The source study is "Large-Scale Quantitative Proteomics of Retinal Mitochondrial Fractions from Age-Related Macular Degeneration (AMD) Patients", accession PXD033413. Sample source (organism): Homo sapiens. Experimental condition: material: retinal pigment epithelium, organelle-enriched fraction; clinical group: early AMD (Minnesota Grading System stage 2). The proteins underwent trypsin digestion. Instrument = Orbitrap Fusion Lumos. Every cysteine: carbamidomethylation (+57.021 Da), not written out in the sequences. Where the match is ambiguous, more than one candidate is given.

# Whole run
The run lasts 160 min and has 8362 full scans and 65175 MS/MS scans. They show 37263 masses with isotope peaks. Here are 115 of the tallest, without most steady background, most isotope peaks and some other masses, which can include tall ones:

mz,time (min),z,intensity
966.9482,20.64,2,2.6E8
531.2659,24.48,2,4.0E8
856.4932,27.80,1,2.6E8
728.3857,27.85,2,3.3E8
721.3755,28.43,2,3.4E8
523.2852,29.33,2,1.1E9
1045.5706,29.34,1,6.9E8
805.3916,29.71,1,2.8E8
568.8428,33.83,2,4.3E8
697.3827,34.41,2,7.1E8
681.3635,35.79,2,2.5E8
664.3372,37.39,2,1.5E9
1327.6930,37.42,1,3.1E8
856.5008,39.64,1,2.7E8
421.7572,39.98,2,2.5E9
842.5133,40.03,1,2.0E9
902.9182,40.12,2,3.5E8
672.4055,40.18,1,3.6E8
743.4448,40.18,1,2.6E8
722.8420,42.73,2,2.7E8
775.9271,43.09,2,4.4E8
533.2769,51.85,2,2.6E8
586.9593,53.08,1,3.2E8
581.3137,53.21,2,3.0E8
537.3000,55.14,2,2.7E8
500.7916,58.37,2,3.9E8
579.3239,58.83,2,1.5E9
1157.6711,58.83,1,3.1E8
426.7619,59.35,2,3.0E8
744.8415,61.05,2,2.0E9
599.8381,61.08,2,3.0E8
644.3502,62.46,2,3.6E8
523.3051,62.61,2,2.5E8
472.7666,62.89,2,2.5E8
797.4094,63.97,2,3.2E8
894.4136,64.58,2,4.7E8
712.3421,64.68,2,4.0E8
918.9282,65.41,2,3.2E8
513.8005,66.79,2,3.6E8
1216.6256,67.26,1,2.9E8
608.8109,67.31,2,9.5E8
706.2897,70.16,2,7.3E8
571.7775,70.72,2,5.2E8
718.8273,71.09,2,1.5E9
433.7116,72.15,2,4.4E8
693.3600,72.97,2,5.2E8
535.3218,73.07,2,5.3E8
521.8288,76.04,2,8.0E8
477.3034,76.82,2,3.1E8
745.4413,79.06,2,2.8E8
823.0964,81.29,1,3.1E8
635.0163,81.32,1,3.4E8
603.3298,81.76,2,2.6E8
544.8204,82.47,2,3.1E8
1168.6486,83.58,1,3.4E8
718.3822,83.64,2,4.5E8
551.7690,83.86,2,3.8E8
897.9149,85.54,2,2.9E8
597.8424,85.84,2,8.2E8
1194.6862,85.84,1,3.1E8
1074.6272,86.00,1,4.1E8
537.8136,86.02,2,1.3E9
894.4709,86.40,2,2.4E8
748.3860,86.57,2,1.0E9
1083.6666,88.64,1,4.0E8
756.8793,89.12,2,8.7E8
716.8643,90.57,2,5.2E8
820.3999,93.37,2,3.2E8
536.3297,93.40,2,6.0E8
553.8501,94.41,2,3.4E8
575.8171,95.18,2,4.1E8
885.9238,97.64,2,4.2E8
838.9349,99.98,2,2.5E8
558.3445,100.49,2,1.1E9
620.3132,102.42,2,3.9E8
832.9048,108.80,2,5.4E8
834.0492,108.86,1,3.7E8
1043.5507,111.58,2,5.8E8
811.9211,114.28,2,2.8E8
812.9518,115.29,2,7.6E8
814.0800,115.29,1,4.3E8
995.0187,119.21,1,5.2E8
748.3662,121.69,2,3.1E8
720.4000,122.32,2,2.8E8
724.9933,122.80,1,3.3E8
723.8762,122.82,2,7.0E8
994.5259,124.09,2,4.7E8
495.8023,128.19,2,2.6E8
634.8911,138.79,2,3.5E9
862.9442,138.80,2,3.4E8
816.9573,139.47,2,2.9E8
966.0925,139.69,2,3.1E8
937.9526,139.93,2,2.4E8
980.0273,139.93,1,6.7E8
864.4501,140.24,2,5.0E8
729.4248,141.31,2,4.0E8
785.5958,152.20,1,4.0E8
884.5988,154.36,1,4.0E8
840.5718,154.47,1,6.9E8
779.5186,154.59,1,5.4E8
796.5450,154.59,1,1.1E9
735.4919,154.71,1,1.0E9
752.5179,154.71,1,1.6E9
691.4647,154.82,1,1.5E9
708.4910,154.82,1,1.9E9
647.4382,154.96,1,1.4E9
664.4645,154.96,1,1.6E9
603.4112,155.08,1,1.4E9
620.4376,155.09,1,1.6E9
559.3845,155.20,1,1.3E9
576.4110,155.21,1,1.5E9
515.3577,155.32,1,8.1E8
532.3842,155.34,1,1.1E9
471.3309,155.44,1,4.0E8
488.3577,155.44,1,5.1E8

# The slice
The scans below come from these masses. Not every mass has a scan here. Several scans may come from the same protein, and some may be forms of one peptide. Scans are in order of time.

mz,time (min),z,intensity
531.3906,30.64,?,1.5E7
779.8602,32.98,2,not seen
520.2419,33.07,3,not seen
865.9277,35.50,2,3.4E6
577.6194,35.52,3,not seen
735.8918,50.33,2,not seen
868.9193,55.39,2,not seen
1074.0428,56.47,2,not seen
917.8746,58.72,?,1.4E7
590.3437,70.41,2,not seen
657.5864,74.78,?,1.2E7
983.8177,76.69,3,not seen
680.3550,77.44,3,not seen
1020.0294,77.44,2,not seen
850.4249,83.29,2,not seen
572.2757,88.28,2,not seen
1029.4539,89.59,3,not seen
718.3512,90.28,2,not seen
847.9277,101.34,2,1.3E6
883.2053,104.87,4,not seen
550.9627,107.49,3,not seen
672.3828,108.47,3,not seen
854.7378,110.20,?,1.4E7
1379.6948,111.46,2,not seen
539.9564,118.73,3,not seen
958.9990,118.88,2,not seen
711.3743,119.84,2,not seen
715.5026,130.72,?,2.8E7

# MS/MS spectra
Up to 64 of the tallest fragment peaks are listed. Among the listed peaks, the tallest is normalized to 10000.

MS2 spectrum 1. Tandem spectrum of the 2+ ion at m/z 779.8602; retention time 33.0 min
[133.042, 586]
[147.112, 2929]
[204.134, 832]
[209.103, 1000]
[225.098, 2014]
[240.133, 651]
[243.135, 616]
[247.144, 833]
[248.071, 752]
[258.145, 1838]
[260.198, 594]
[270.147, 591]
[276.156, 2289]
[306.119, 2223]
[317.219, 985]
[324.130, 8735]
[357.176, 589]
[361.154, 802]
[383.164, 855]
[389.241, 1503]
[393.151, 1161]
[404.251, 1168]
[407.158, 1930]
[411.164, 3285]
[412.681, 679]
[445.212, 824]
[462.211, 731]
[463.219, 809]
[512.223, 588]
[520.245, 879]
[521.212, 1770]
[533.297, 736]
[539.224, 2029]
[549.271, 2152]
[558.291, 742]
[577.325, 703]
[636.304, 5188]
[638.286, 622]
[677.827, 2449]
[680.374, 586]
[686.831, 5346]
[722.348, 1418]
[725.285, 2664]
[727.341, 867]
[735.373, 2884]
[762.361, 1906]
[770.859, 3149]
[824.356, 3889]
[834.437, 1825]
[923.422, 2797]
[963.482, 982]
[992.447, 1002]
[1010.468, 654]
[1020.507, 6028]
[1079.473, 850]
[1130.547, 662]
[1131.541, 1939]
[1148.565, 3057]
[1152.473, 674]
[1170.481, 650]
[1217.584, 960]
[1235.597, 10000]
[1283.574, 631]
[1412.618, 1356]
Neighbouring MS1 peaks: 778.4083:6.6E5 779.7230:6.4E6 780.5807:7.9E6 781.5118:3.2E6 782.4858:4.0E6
Assigned peaks:
  1235.597 y11
  324.130 b3
  1020.507 y9
  686.831 y12^2
  636.304 y5
  824.356 b8
  411.164 b4
  770.859 prec-H2O^2
  1148.565 y10
  147.112 y1
  735.373 y6
  923.422 b9
  725.285 b7
  677.827 y12-H2O^2
  276.156 y2
  306.119 b3-H2O
  549.271 y4
  539.224 b5
  225.098 int HS
  1131.541 y10-NH3
  258.145 y2-H2O
  834.437 y7
  521.212 b5-H2O
  389.241 y3
  722.348 y13^2
  1412.618 b13
  393.151 b4-H2O
  992.447 b10-H2O
  209.103 int AH
  963.482 y8
  1217.584 y11-H2O
  361.154 int SCL
  248.071 int SC
  462.211 b9^2
  412.681 b8^2
  1152.473 b11-H2O
  1130.547 y10-H2O
  1170.481 b11
  1283.574 b12
  243.135 int LE
  133.042 imm(C(cam))
Candidate: DAHSQGEVVSCLEK - almost certain

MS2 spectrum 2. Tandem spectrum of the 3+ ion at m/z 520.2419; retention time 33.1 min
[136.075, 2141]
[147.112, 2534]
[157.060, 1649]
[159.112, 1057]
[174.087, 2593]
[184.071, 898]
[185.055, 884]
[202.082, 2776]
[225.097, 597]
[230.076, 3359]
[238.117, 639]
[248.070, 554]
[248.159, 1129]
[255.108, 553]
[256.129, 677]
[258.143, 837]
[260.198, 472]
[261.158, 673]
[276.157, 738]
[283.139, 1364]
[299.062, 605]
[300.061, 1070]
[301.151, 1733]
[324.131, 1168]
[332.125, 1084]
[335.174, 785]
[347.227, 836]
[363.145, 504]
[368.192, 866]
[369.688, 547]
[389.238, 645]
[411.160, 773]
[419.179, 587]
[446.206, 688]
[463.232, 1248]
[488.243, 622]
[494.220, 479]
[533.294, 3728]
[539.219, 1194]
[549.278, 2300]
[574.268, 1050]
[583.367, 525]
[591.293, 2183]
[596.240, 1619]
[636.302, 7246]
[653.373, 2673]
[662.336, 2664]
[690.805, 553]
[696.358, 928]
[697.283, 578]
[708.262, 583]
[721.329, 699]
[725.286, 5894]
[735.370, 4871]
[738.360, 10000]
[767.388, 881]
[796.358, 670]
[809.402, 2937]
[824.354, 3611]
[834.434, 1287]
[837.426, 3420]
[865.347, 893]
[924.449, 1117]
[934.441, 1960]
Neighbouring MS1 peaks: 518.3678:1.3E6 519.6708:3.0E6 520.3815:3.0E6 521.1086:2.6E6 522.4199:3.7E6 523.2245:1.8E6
Same neutral mass as scan 1, at another charge and at about the same time. Shared peaks include scan 1's b8, y1, y2, y3, y4, y5, y6 and y7.
Assigned peaks:
  636.302 y5
  725.286 b7
  735.370 y6
  824.354 b8
  147.112 y1
  549.278 y4
  596.240 b6
  834.434 y7
  539.219 b5
  324.131 b3
  368.192 y6^2
  258.143 y2-H2O
  411.160 b4
  276.157 y2
  446.206 int VVSC
  796.358 a8
  389.238 y3
  708.262 b7-NH3
  363.145 b7^2
Candidate: DAHSQGEVVSCLEK - almost certain
Likely interfering peptide: NSVFQQGMK/2 at m/z 519.75, with b2 202.082, b3 301.151, y3 335.174, y4 463.232, y5 591.293, y6 738.360, y7 837.426

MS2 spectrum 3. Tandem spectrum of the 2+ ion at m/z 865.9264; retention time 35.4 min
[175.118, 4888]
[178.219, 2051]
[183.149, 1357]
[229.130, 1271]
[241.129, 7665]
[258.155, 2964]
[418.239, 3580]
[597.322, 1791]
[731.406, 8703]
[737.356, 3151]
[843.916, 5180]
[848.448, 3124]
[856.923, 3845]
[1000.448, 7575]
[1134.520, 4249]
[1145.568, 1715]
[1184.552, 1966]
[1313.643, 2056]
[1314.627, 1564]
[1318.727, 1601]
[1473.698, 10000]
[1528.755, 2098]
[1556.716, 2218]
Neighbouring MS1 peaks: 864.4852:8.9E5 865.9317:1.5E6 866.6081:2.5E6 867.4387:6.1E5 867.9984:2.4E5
Assigned peaks:
  1473.698 y13
  731.406 y7
  241.129 b2-NH3
  1000.448 b8
  175.118 y1
  1134.520 y10
  856.923 prec-H2O^2
  418.239 y4
  737.356 y13^2
  258.155 b2
  1556.716 b14
  1184.552 b10
  229.130 y2-NH3
Candidate: TRPLECQDALETAAR - highly likely

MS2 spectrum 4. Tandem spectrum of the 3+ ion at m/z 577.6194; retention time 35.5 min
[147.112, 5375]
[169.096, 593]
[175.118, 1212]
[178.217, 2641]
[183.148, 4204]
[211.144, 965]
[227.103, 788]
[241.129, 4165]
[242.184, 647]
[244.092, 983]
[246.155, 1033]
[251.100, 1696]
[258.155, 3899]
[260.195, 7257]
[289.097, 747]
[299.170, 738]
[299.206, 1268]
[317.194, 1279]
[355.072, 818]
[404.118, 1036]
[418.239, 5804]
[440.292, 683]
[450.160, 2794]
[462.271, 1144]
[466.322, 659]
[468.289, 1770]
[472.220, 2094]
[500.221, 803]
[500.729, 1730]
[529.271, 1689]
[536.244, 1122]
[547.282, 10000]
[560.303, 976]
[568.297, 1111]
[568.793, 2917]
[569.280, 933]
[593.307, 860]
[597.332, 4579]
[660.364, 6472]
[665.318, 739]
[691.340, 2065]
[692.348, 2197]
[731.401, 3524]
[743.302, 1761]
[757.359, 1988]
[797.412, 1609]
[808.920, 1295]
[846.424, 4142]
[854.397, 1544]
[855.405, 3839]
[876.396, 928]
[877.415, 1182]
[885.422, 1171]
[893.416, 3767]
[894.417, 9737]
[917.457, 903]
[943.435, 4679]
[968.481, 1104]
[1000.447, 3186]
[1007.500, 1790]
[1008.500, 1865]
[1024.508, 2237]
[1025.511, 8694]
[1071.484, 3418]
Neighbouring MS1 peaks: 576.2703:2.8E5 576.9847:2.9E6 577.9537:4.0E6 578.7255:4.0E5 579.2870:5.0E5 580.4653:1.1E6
The same neutral mass as scan 3, at another charge and at about the same time. The peaks in common include that scan's b2, b8, y1, y4 and y7.
Assigned peaks:
  547.282 y5
  660.364 y6
  418.239 y4
  597.332 b5
  241.129 b2-NH3
  846.424 y8
  258.155 b2
  731.401 y7
  1071.484 b9
  1000.447 b8
  757.359 b6
  468.289 b4
  743.302 int PLECQD
  500.729 b8^2
  529.271 y5-H2O
  317.194 y3
  175.118 y1
  885.422 b7
  536.244 b9^2
  404.118 int CQD
  246.155 y2
  299.170 b5^2
  440.292 a4
Candidate: TRPLECQDALETAAR - almost certain
Likely interfering peptide: KGLYMANDLK/2 at m/z 576.81, with y1 147.112, y2 260.195, b3 299.206, b4 462.271, y5 560.303, b5 593.307, y6 691.340, b8 893.416, y9 1024.508

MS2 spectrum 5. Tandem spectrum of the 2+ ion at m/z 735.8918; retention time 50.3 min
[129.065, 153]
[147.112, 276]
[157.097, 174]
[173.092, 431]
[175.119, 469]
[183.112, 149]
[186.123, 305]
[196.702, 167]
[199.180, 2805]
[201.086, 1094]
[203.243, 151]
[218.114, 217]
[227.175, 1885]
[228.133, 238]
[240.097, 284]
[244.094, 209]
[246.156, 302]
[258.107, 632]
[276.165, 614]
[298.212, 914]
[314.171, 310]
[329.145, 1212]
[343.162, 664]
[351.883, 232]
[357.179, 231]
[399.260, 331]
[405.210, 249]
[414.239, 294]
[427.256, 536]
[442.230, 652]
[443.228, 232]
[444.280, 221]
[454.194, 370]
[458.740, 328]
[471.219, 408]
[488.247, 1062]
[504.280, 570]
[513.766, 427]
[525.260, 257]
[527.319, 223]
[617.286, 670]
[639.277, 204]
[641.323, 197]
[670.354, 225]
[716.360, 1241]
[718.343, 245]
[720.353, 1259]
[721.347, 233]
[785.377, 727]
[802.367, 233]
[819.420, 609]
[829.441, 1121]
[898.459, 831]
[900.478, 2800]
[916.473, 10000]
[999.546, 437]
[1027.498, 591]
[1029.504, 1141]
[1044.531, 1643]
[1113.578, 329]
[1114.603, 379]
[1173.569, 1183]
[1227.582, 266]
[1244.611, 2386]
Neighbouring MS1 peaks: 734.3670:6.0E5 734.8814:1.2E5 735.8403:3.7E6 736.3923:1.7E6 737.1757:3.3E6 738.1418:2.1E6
Assigned peaks:
  916.473 y8
  199.180 a2
  1244.611 y11
  227.175 b2
  1044.531 y9
  720.353 y6
  329.145 int AEQ
  1173.569 y10
  201.086 int AE
  298.212 b3
  898.459 y8-H2O
  442.230 int IAEQ
  258.107 int EQ
  276.165 y2
  819.420 y7
  1027.498 y9-NH3
  504.280 y4
  427.256 b4
  175.119 y1
  173.092 int AE-CO
  513.766 y9-H2O^2
  399.260 a4
  458.740 y8^2
  314.171 int IAE
  240.097 int EQ-H2O
  1227.582 y11-NH3
  405.210 y3
Candidate: LIAEQPVSEVETR - almost certain

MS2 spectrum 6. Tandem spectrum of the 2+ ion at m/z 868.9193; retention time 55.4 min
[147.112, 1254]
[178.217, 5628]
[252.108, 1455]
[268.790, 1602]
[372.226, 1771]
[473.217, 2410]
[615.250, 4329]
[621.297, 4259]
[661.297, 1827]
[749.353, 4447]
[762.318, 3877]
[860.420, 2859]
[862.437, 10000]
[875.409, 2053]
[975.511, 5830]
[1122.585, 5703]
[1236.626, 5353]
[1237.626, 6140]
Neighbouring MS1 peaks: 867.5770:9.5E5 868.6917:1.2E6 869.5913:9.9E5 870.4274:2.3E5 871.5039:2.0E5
Assigned peaks:
  862.437 y8
  1237.626 y11 13C
  975.511 y9
  1122.585 y10
  1236.626 y11
  749.353 y7
  615.250 b5
  621.297 y6
  762.318 b6
  875.409 b7
  252.108 int HN
Candidate: TFN[Deamidated]HNFILQGSSTNR - about even / TFNHN[Deamidated]FILQGSSTNR - less likely

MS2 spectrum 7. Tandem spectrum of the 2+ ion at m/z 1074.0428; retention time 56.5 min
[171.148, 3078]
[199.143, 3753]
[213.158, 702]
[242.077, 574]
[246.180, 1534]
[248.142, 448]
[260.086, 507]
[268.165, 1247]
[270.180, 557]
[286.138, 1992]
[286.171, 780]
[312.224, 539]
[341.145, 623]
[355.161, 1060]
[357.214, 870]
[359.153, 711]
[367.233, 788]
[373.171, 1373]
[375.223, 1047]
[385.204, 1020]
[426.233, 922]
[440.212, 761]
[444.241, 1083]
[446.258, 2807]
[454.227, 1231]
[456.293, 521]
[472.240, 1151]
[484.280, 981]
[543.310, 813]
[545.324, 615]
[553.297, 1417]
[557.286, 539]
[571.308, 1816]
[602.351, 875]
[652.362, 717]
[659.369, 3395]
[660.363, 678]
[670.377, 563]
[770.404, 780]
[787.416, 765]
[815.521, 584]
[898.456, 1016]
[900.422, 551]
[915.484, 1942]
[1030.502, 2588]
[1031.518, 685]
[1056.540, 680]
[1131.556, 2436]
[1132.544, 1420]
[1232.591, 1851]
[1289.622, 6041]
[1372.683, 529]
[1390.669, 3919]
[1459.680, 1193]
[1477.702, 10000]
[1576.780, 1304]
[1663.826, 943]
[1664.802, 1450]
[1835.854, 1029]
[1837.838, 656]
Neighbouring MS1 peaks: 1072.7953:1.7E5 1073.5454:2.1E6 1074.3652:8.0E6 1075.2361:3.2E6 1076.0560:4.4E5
Assigned peaks:
  1477.702 y15
  1289.622 y13
  1390.669 y14
  199.143 b2
  659.369 y7
  171.148 a2
  446.258 y4
  1030.502 y10
  1131.556 y11
  286.138 int LGD
  915.484 b10
  1232.591 b13
  571.308 b6
  246.180 y2
  553.297 b6-H2O
  373.171 int LGDS
  1576.780 y16
  1459.680 y15-H2O
  375.223 y3
  1835.854 y19
  385.204 int VLGD
  898.456 y9-NH3
  484.280 b5
  1663.826 y17
  602.351 y6
  357.214 y3-H2O
  543.310 a6
  770.404 y8-NH3
  787.416 y8
  652.362 b7-H2O
  359.153 int GDSV
  213.158 int VL
  545.324 y5
  242.077 int GDS-H2O
  670.377 b7
  270.180 int VLG
  312.224 b3
  557.286 y11-H2O^2
  1372.683 y14-H2O
  260.086 int GDS
Candidate: VVLGDSVSTGTTDQQGGVAEVK - almost certain

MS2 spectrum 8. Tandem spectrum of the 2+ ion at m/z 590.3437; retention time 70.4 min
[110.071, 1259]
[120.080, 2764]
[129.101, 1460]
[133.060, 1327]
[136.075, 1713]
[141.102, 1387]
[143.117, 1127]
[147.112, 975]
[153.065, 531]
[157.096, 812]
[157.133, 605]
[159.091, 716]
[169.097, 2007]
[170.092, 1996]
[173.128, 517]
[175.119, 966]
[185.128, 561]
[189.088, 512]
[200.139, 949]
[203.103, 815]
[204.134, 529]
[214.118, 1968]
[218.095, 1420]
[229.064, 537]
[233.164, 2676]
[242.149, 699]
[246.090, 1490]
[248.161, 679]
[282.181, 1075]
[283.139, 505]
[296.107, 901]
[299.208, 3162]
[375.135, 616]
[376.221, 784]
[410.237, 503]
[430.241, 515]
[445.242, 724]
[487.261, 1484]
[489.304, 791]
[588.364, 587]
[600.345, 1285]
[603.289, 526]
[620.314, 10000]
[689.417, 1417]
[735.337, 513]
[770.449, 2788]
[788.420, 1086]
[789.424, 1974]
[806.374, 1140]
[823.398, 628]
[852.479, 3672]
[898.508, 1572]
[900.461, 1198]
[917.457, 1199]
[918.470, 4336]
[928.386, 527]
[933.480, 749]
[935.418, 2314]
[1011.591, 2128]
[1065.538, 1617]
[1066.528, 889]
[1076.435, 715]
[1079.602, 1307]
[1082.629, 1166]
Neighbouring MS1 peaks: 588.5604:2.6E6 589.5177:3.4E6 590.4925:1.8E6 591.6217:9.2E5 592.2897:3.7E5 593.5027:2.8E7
Assigned peaks:
  770.449 y8
  1011.591 y10
  169.097 b2
  898.508 y9
  487.261 y5
  141.102 a2
  600.345 y6
  1082.629 y11
  282.181 b3
  175.119 y1
  430.241 y4
  410.237 b4
Candidate: PALQGLLGPGTR - almost certain

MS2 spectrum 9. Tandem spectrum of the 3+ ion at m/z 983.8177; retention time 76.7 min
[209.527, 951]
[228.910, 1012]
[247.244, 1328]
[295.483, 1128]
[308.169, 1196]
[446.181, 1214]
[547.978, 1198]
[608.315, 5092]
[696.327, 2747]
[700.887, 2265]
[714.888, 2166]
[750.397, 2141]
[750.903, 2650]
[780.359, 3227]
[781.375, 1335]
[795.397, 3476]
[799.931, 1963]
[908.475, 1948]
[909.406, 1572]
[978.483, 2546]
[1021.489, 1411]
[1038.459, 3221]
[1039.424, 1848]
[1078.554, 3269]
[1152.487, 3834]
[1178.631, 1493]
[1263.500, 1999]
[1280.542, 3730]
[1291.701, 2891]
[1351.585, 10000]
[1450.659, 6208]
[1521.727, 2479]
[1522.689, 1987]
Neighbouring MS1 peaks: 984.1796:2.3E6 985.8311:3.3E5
Assigned peaks:
  1351.585 y12
  1450.659 y13
  608.315 y5
  1152.487 y10
  1280.542 y11
  795.397 b8
  780.359 y7
  1038.459 y9
  1291.701 b13
  696.327 b7
  750.903 b15^2 13C
  714.888 b14^2
  750.397 b15^2
  1263.500 y11-NH3
  799.931 b16^2
  908.475 b9
  909.406 y8
  1021.489 y19^2
  308.169 int AHV
Candidate: LSGTEAHVLGLVNHAVAQNEEGDAAYQR - highly likely

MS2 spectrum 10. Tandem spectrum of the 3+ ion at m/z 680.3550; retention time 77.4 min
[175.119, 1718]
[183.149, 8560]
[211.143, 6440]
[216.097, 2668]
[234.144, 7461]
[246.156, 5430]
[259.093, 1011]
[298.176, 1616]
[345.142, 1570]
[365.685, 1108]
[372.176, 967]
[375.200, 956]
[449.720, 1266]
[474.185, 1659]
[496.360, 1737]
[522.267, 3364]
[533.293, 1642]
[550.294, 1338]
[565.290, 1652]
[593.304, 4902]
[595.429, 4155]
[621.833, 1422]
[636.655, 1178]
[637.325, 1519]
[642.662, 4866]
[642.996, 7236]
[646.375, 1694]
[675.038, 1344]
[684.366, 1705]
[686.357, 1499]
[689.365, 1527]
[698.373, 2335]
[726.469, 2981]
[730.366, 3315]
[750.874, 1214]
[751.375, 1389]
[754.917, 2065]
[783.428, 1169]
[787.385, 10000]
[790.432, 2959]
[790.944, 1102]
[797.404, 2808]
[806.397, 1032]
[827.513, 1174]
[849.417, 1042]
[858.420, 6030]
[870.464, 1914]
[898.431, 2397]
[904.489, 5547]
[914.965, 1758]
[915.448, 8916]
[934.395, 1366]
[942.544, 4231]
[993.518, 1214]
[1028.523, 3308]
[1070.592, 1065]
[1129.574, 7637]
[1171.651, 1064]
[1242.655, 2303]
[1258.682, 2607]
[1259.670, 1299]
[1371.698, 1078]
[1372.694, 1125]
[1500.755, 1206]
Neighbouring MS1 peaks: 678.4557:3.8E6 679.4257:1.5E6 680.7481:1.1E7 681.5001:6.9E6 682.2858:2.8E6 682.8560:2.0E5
Assigned peaks:
  787.385 y7
  915.448 y8
  183.149 a2
  1129.574 y10
  642.996 y17^3 13C
  211.143 b2
  858.420 y15^2
  246.156 y2
  593.304 y5
  642.662 y17^3
  522.267 y4
  730.366 y6
  1028.523 y9
  797.404 b7
  216.097 int SQ
  1242.655 y11
  914.965 y16^2
  175.119 y1
  474.185 int SQEE
  565.290 y10^2
  298.176 int PLS
  345.142 int SQE
  686.357 y12^2
  621.833 y11^2
  751.375 y13^2 13C
  750.874 y13^2
  993.518 b9-H2O
  1500.755 y13
  1372.694 y12 13C
  365.685 y6^2
  1371.698 y12
  849.417 y15-H2O^2
  806.397 y14-NH3^2
  259.093 int EE
  372.176 int EEI
  375.200 y3
Candidate: IPLSQEEITLQGHAFEAR - almost certain
Likely interfering peptide: RLLLVMTDQTSHLALDSK/3 at m/z 681.04, with y2 234.144, b4 496.360, y5 533.293, b5 595.429, y6 646.375, b6 726.469, b7 827.513, y8 870.464, b8 942.544, b10 1171.651, b11 1258.682

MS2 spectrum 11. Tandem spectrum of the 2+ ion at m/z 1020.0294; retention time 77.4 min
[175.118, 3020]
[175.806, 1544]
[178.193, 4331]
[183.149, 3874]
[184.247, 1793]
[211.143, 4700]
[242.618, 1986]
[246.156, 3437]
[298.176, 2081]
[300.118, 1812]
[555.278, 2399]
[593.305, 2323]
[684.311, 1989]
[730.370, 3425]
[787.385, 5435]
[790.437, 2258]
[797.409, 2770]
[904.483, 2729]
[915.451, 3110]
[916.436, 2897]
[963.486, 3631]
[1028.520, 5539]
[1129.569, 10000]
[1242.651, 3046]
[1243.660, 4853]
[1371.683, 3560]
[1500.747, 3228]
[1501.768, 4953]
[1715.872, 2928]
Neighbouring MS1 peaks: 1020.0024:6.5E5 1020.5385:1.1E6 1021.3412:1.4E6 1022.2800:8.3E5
The same neutral mass as scan 10, at another charge and at about the same time. Shared peaks include that scan's y6, y7, y8, y9, y10, y11, y12 and y13.
Assigned peaks:
  1129.569 y10
  1028.520 y9
  787.385 y7
  211.143 b2
  183.149 a2
  963.486 y17^2
  1371.683 y12
  246.156 y2
  730.370 y6
  1500.747 y13
  915.451 y8
  1242.651 y11
  175.118 y1
  797.409 b7
  555.278 int PLSQE
  593.305 y5
  298.176 int PLS
Candidate: IPLSQEEITLQGHAFEAR - almost certain

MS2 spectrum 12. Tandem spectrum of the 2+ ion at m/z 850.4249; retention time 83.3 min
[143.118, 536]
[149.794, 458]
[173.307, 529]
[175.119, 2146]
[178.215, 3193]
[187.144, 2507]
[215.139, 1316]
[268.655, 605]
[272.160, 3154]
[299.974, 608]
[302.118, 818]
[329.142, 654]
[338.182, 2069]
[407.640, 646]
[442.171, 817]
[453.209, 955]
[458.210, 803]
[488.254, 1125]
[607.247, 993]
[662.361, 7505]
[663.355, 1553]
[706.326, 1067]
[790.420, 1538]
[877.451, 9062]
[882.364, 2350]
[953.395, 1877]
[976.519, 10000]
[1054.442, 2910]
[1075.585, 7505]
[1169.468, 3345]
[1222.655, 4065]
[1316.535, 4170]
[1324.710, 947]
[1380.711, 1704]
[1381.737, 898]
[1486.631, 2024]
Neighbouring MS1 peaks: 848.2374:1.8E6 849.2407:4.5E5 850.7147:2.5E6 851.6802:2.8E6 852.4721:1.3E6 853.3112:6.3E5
Assigned peaks:
  976.519 y8
  877.451 y7
  662.361 y5
  1075.585 y9
  1222.655 y10
  175.119 y1
  338.182 y2
  790.420 y6
  706.326 b7-H2O
  607.247 b6-H2O
  302.118 b3-H2O
Candidate: MSTGTFVVSQPLNYR - almost certain

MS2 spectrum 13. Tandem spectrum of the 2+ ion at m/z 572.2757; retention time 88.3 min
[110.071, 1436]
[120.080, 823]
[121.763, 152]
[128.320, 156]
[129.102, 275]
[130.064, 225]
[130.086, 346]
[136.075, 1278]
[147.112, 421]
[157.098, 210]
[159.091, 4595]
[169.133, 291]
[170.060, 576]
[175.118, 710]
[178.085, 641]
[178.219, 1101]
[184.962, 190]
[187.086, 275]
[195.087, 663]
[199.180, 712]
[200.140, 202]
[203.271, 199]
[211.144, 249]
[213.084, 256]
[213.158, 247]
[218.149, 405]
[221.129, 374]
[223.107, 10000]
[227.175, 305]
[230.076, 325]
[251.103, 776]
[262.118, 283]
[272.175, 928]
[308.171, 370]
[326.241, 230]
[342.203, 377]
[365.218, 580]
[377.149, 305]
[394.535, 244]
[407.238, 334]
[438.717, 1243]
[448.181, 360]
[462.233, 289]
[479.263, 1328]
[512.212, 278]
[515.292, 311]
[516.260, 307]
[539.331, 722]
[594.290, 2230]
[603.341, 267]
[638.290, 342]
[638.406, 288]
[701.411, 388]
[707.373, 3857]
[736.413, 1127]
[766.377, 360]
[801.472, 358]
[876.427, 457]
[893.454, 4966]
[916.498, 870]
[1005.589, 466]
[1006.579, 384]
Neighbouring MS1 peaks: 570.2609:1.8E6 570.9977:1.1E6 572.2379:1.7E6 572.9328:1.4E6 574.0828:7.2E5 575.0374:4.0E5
Assigned peaks:
  223.107 a2
  893.454 y7
  159.091 imm(W)
  707.373 y6
  594.290 y5
  479.263 y4
  136.075 imm(Y)
  438.717 y7-NH3^2
  120.080 imm(F)
  251.103 b2
  365.218 y3
  876.427 y7-NH3
  147.112 y1
  218.149 y2
  448.181 int DNFA
  130.086 y1-NH3
  230.076 int DN
  377.149 int DNF
  462.233 y4-NH3
  262.118 int NF
  129.102 y1-H2O
  200.140 y2-H2O
Candidate: SYWLDNFAK - almost certain

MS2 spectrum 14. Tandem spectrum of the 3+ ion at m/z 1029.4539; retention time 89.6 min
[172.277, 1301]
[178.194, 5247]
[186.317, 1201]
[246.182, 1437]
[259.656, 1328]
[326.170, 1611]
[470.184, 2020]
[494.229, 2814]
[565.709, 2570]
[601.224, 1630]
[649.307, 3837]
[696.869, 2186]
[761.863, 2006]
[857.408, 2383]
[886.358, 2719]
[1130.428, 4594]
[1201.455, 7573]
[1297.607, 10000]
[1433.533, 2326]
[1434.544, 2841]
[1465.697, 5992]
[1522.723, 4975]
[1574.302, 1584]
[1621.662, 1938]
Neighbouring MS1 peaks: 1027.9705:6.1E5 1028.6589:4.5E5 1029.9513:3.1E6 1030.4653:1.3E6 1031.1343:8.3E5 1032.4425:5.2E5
Assigned peaks:
  1297.607 y11
  1201.455 b11
  1465.697 y13
  1522.723 y14
  1130.428 b10
  649.307 y11^2
  1434.544 b13-NH3
  494.229 y4
  886.358 b8
  565.709 b10^2
  857.408 y7
  1433.533 b13-H2O
  470.184 b4
  761.863 y14^2
  1621.662 b15
Candidate: NSMHVDMADEAYSIGPAPSQQSYLSMEK - highly likely

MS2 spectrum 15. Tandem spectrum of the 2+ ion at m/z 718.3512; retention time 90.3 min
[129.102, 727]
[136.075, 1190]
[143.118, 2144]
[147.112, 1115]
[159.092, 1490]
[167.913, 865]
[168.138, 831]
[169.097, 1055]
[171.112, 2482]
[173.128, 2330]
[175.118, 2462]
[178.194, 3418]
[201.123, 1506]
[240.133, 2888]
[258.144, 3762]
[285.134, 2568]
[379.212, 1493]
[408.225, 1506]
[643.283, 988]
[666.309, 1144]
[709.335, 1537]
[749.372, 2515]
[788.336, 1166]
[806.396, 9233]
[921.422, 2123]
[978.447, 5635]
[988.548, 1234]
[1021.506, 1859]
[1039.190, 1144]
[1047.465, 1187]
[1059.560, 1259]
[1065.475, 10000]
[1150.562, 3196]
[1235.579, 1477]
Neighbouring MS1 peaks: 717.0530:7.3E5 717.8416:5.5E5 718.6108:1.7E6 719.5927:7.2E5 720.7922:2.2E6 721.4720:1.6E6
Assigned peaks:
  1065.475 y10
  806.396 y7
  978.447 y9
  258.144 b3
  240.133 b3-H2O
  749.372 y6
  171.112 b2
  175.118 y1
  173.128 int LS-CO
  143.118 a2
  921.422 y8
  201.123 int LS
  379.212 y3
  1047.465 y10-H2O
Candidate: GLSISGN[Deamidated]GPCLGFR - almost certain

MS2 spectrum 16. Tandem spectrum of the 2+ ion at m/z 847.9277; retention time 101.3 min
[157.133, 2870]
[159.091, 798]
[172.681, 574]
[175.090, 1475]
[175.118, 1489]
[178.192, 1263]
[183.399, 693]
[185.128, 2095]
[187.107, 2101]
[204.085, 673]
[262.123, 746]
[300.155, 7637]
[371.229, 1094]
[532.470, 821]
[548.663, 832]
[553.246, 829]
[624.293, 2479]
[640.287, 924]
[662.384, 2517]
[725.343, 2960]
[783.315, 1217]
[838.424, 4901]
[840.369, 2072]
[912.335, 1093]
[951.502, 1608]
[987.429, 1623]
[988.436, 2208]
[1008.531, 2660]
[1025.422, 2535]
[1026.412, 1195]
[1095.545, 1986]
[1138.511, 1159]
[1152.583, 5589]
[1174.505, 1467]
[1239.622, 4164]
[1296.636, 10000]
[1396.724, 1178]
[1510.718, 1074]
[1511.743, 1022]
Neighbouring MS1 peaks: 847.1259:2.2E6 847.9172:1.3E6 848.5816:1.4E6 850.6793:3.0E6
Assigned peaks:
  1296.636 y13
  300.155 b3
  1152.583 y11
  838.424 y7
  1239.622 y12
  725.343 y6
  157.133 a2
  1008.531 y9
  624.293 y5
  185.128 b2
  1095.545 y10
  951.502 y8
  175.118 y1
  371.229 int SGIL
  1510.718 y15
  553.246 y4
Candidate: ALDVGSGSGILTACFAR - almost certain

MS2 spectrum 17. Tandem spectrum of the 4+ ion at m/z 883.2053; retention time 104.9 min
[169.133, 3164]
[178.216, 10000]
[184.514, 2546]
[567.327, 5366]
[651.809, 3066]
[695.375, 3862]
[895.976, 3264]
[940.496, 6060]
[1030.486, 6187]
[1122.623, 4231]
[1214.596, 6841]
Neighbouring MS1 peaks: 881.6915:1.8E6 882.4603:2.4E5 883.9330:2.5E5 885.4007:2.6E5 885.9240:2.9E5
Assigned peaks:
  1214.596 b11
  1030.486 b9
  567.327 y5
  1122.623 y11
  695.375 y7
  895.976 y17^2
Candidate: SVDRLDETNLAPVLQSPDGNWVALKDGAPPPTR via the M+1 peak - about even

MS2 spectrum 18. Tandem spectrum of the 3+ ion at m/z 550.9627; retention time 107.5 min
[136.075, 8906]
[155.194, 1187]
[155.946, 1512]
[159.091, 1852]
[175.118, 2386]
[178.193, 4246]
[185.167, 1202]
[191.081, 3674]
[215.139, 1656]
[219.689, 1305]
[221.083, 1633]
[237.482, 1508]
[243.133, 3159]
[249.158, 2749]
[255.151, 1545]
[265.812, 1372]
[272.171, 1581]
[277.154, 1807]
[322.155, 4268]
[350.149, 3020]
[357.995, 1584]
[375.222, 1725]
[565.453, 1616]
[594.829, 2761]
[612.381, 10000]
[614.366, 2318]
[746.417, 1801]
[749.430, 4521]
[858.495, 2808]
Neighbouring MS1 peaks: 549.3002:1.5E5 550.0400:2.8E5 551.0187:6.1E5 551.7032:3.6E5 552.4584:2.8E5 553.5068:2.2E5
Assigned peaks:
  612.381 y5
  136.075 imm(Y)
  749.430 y6
  322.155 a2
  350.149 b2
  594.829 y9^2
  249.158 int LY-CO
  175.118 y1
  159.091 imm(W)
  277.154 int LY
  375.222 y6^2
Candidate: YWLYYLHPVLQR - highly likely

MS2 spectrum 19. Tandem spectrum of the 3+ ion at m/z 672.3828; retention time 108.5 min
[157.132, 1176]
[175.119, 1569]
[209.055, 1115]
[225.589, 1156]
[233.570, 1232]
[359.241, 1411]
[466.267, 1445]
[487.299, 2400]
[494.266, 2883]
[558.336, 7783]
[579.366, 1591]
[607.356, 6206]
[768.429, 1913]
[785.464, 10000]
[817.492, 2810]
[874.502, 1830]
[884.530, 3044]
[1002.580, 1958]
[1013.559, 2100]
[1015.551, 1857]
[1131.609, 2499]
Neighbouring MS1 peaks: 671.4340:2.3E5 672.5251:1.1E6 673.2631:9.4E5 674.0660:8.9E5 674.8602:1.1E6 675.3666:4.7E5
Assigned peaks:
  785.464 y7
  558.336 y5
  607.356 b6
  884.530 y8
  494.266 b5
  817.492 b8
  1131.609 b11
  487.299 y4
  1013.559 y9
  1002.580 b10
  768.429 y7-NH3
  874.502 b9
  175.119 y1
  359.241 y3
  157.132 a2
Candidate: ALTAHLPLGQEVNLAQLAR - almost certain

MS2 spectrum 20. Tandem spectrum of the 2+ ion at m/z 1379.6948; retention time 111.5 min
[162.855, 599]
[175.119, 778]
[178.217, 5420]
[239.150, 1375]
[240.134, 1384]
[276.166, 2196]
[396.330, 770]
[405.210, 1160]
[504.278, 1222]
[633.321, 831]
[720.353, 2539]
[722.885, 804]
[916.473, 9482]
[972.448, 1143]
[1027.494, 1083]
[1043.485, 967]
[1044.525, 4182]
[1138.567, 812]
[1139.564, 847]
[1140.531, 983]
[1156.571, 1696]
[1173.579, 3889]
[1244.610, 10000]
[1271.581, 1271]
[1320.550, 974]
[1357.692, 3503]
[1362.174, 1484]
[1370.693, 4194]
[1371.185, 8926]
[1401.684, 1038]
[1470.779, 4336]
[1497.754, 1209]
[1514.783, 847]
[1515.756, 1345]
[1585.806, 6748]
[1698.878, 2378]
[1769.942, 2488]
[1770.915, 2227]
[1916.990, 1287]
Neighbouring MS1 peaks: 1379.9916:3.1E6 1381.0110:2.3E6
Against scan 5, the neutral mass is about 1287.61 Da heavier. The peaks in common include scan 5's y1, y2, y3, y4, y6, y8, y9 and y11. Shifted by that mass: that scan's b2 to 1514.783 (b13 here), b3 to 1585.806 (b14 here).
Assigned peaks:
  1244.610 y11
  916.473 y8
  1371.185 prec-NH3^2
  1585.806 b14
  1470.779 y13
  1370.693 prec-H2O^2
  1044.525 y9
  1173.579 b10
  1357.692 y12
  720.353 y6
  1769.942 y16
  1698.878 y15
  276.166 y2
  1156.571 b10-NH3
  240.134 b2-NH3
  239.150 b2-H2O
  1916.990 y17
  1271.581 b11-NH3
  504.278 y4
  1497.754 b13-NH3
  405.210 y3
  972.448 b8-NH3
  1027.494 y9-NH3
  1401.684 b12
  1043.485 b9-NH3
  1514.783 b13
  633.321 y5
  175.119 y1
Candidate: QKEVNENFAIDLIAEQPVSEVETR - almost certain

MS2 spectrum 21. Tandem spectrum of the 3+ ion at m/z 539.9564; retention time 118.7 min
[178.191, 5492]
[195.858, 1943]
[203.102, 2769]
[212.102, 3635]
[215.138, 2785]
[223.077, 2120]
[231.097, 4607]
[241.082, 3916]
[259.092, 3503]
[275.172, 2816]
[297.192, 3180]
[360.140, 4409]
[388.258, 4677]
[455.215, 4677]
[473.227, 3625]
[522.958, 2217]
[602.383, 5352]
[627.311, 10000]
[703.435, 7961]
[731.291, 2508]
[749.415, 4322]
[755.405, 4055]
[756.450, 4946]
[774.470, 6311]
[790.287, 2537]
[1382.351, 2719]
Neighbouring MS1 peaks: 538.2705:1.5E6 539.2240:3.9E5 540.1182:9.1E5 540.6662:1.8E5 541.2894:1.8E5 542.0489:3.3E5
Assigned peaks:
  703.435 y6
  774.470 y7
  602.383 y5
  756.450 y7-H2O
  388.258 y3
  455.215 b4-H2O
  231.097 a2
  360.140 int TEE
  241.082 b2-H2O
  473.227 b4
  259.092 b2
  275.172 y2
  215.138 int LT
  203.102 int TT
Candidate: EELTEELATTILQK - almost certain

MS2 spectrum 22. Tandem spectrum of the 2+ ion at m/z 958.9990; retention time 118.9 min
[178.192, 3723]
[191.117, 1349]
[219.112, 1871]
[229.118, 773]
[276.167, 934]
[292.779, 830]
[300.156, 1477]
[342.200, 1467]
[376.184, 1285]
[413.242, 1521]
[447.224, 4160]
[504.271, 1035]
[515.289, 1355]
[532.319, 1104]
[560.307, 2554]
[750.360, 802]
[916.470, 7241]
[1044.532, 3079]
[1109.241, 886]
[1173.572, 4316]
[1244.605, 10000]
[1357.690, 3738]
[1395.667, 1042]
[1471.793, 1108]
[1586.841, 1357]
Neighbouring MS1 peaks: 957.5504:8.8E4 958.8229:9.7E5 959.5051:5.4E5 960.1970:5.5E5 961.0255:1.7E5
Relative to scan 5, the neutral mass is about 446.21 Da heavier. Shared peaks include that scan's y2, y4, y8, y9, y10 and y11.
Assigned peaks:
  1244.605 y11
  916.470 y8
  1173.572 y10
  447.224 b4
  1357.690 y12
  1044.532 y9
  560.307 b5
  219.112 b2
  300.156 int AID
  342.200 int IDL
  191.117 a2
  504.271 y4
  276.167 y2
  229.118 int ID
Candidate: FAIDLIAEQPVSEVETR - almost certain

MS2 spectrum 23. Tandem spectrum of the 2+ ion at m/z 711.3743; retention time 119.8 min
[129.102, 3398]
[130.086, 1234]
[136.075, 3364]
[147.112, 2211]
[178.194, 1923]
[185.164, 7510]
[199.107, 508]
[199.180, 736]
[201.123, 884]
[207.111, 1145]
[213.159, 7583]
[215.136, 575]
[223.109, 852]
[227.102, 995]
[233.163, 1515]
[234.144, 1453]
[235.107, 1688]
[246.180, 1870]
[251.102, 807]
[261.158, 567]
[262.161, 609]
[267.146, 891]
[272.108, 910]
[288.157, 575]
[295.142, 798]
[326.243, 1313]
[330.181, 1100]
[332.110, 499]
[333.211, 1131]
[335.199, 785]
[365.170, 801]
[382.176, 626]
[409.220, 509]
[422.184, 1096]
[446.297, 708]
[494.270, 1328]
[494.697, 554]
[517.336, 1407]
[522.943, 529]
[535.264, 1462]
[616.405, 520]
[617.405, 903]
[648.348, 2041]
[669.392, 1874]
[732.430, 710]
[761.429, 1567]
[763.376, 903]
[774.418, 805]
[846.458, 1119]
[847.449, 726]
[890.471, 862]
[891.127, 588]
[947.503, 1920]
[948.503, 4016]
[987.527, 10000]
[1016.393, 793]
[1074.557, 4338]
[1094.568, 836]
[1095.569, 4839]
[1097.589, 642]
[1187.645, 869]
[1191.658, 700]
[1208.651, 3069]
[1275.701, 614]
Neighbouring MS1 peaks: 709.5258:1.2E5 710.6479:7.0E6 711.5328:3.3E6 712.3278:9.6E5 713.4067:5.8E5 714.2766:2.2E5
Assigned peaks:
  987.527 y8
  1074.557 y9
  648.348 y5
  235.107 b2
  761.429 y6
  535.264 y4
  494.270 y8^2
  207.111 a2
  330.181 b3-H2O
  422.184 y3
  1187.645 y10
  890.471 y7
  288.157 int SLS
Candidate: FSLSPEIILSCR - almost certain

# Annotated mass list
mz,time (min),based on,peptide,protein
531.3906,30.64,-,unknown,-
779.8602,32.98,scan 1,DAHSQGEVVSCLEK,GLG1
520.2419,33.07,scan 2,DAHSQGEVVSCLEK,GLG1
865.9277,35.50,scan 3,TRPLECQDALETAAR,ABCC5
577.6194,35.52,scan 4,TRPLECQDALETAAR,ABCC5
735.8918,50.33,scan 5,LIAEQPVSEVETR,NDUFS6
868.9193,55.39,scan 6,TFN[Deamidated]HNFILQGSSTNR (site uncertain),MYRIP
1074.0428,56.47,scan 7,VVLGDSVSTGTTDQQGGVAEVK,CAMLG
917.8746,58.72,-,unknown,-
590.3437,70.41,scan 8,PALQGLLGPGTR,PEX6
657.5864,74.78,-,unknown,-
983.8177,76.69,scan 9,LSGTEAHVLGLVNHAVAQNEEGDAAYQR,ECHDC2
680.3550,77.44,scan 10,IPLSQEEITLQGHAFEAR,MCCC1
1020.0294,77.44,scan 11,IPLSQEEITLQGHAFEAR,MCCC1
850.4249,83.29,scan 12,MSTGTFVVSQPLNYR,ALDH9A1
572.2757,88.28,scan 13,SYWLDNFAK,SLC25A24
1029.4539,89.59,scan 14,NSMHVDMADEAYSIGPAPSQQSYLSMEK,MCCC1
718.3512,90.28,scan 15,GLSISGN[Deamidated]GPCLGFR,ACSL6
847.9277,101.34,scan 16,ALDVGSGSGILTACFAR,PCMT1
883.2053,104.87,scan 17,SVDRLDETNLAPVLQSPDGNWVALKDGAPPPTR via the M+1 peak (uncertain),"MYRIP, if the peptide is right"
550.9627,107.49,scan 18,YWLYYLHPVLQR,B4GALT1
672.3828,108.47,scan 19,ALTAHLPLGQEVNLAQLAR,PEX6
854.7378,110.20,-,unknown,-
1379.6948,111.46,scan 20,QKEVNENFAIDLIAEQPVSEVETR,NDUFS6
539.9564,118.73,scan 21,EELTEELATTILQK,MYRIP
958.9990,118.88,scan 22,FAIDLIAEQPVSEVETR,NDUFS6
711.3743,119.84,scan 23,FSLSPEIILSCR,GLG1
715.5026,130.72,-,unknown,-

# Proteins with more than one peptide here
- Scans 1, 2 and 23: 2 peptides of Golgi apparatus protein 1 (GLG1, Q92896). These scans cover residues 259-272 and 434-445 of its 1179 residues.
- Scans 5, 20 and 22: 3 peptides of NADH dehydrogenase [ubiquinone] iron-sulfur protein 6, mitochondrial (NDUFS6, O75380). These scans cover residues 60-83 of its 124 residues.
- Scans 6 and 21: 2 peptides of Rab effector MyRIP (MYRIP, Q8NFW9). These scans cover residues 230-243 and 823-837 of its 859 residues. Scan 17 may belong here too.
- Scans 8 and 19: 2 peptides of Peroxisomal ATPase PEX6 (PEX6, Q13608). These scans cover residues 143-154 and 607-625 of its 980 residues.
- Scans 10, 11 and 14: 2 peptides of Methylcrotonoyl-CoA carboxylase subunit alpha, mitochondrial (MCCC1, Q96RQ3). These scans cover residues 85-112 and 368-385 of its 725 residues.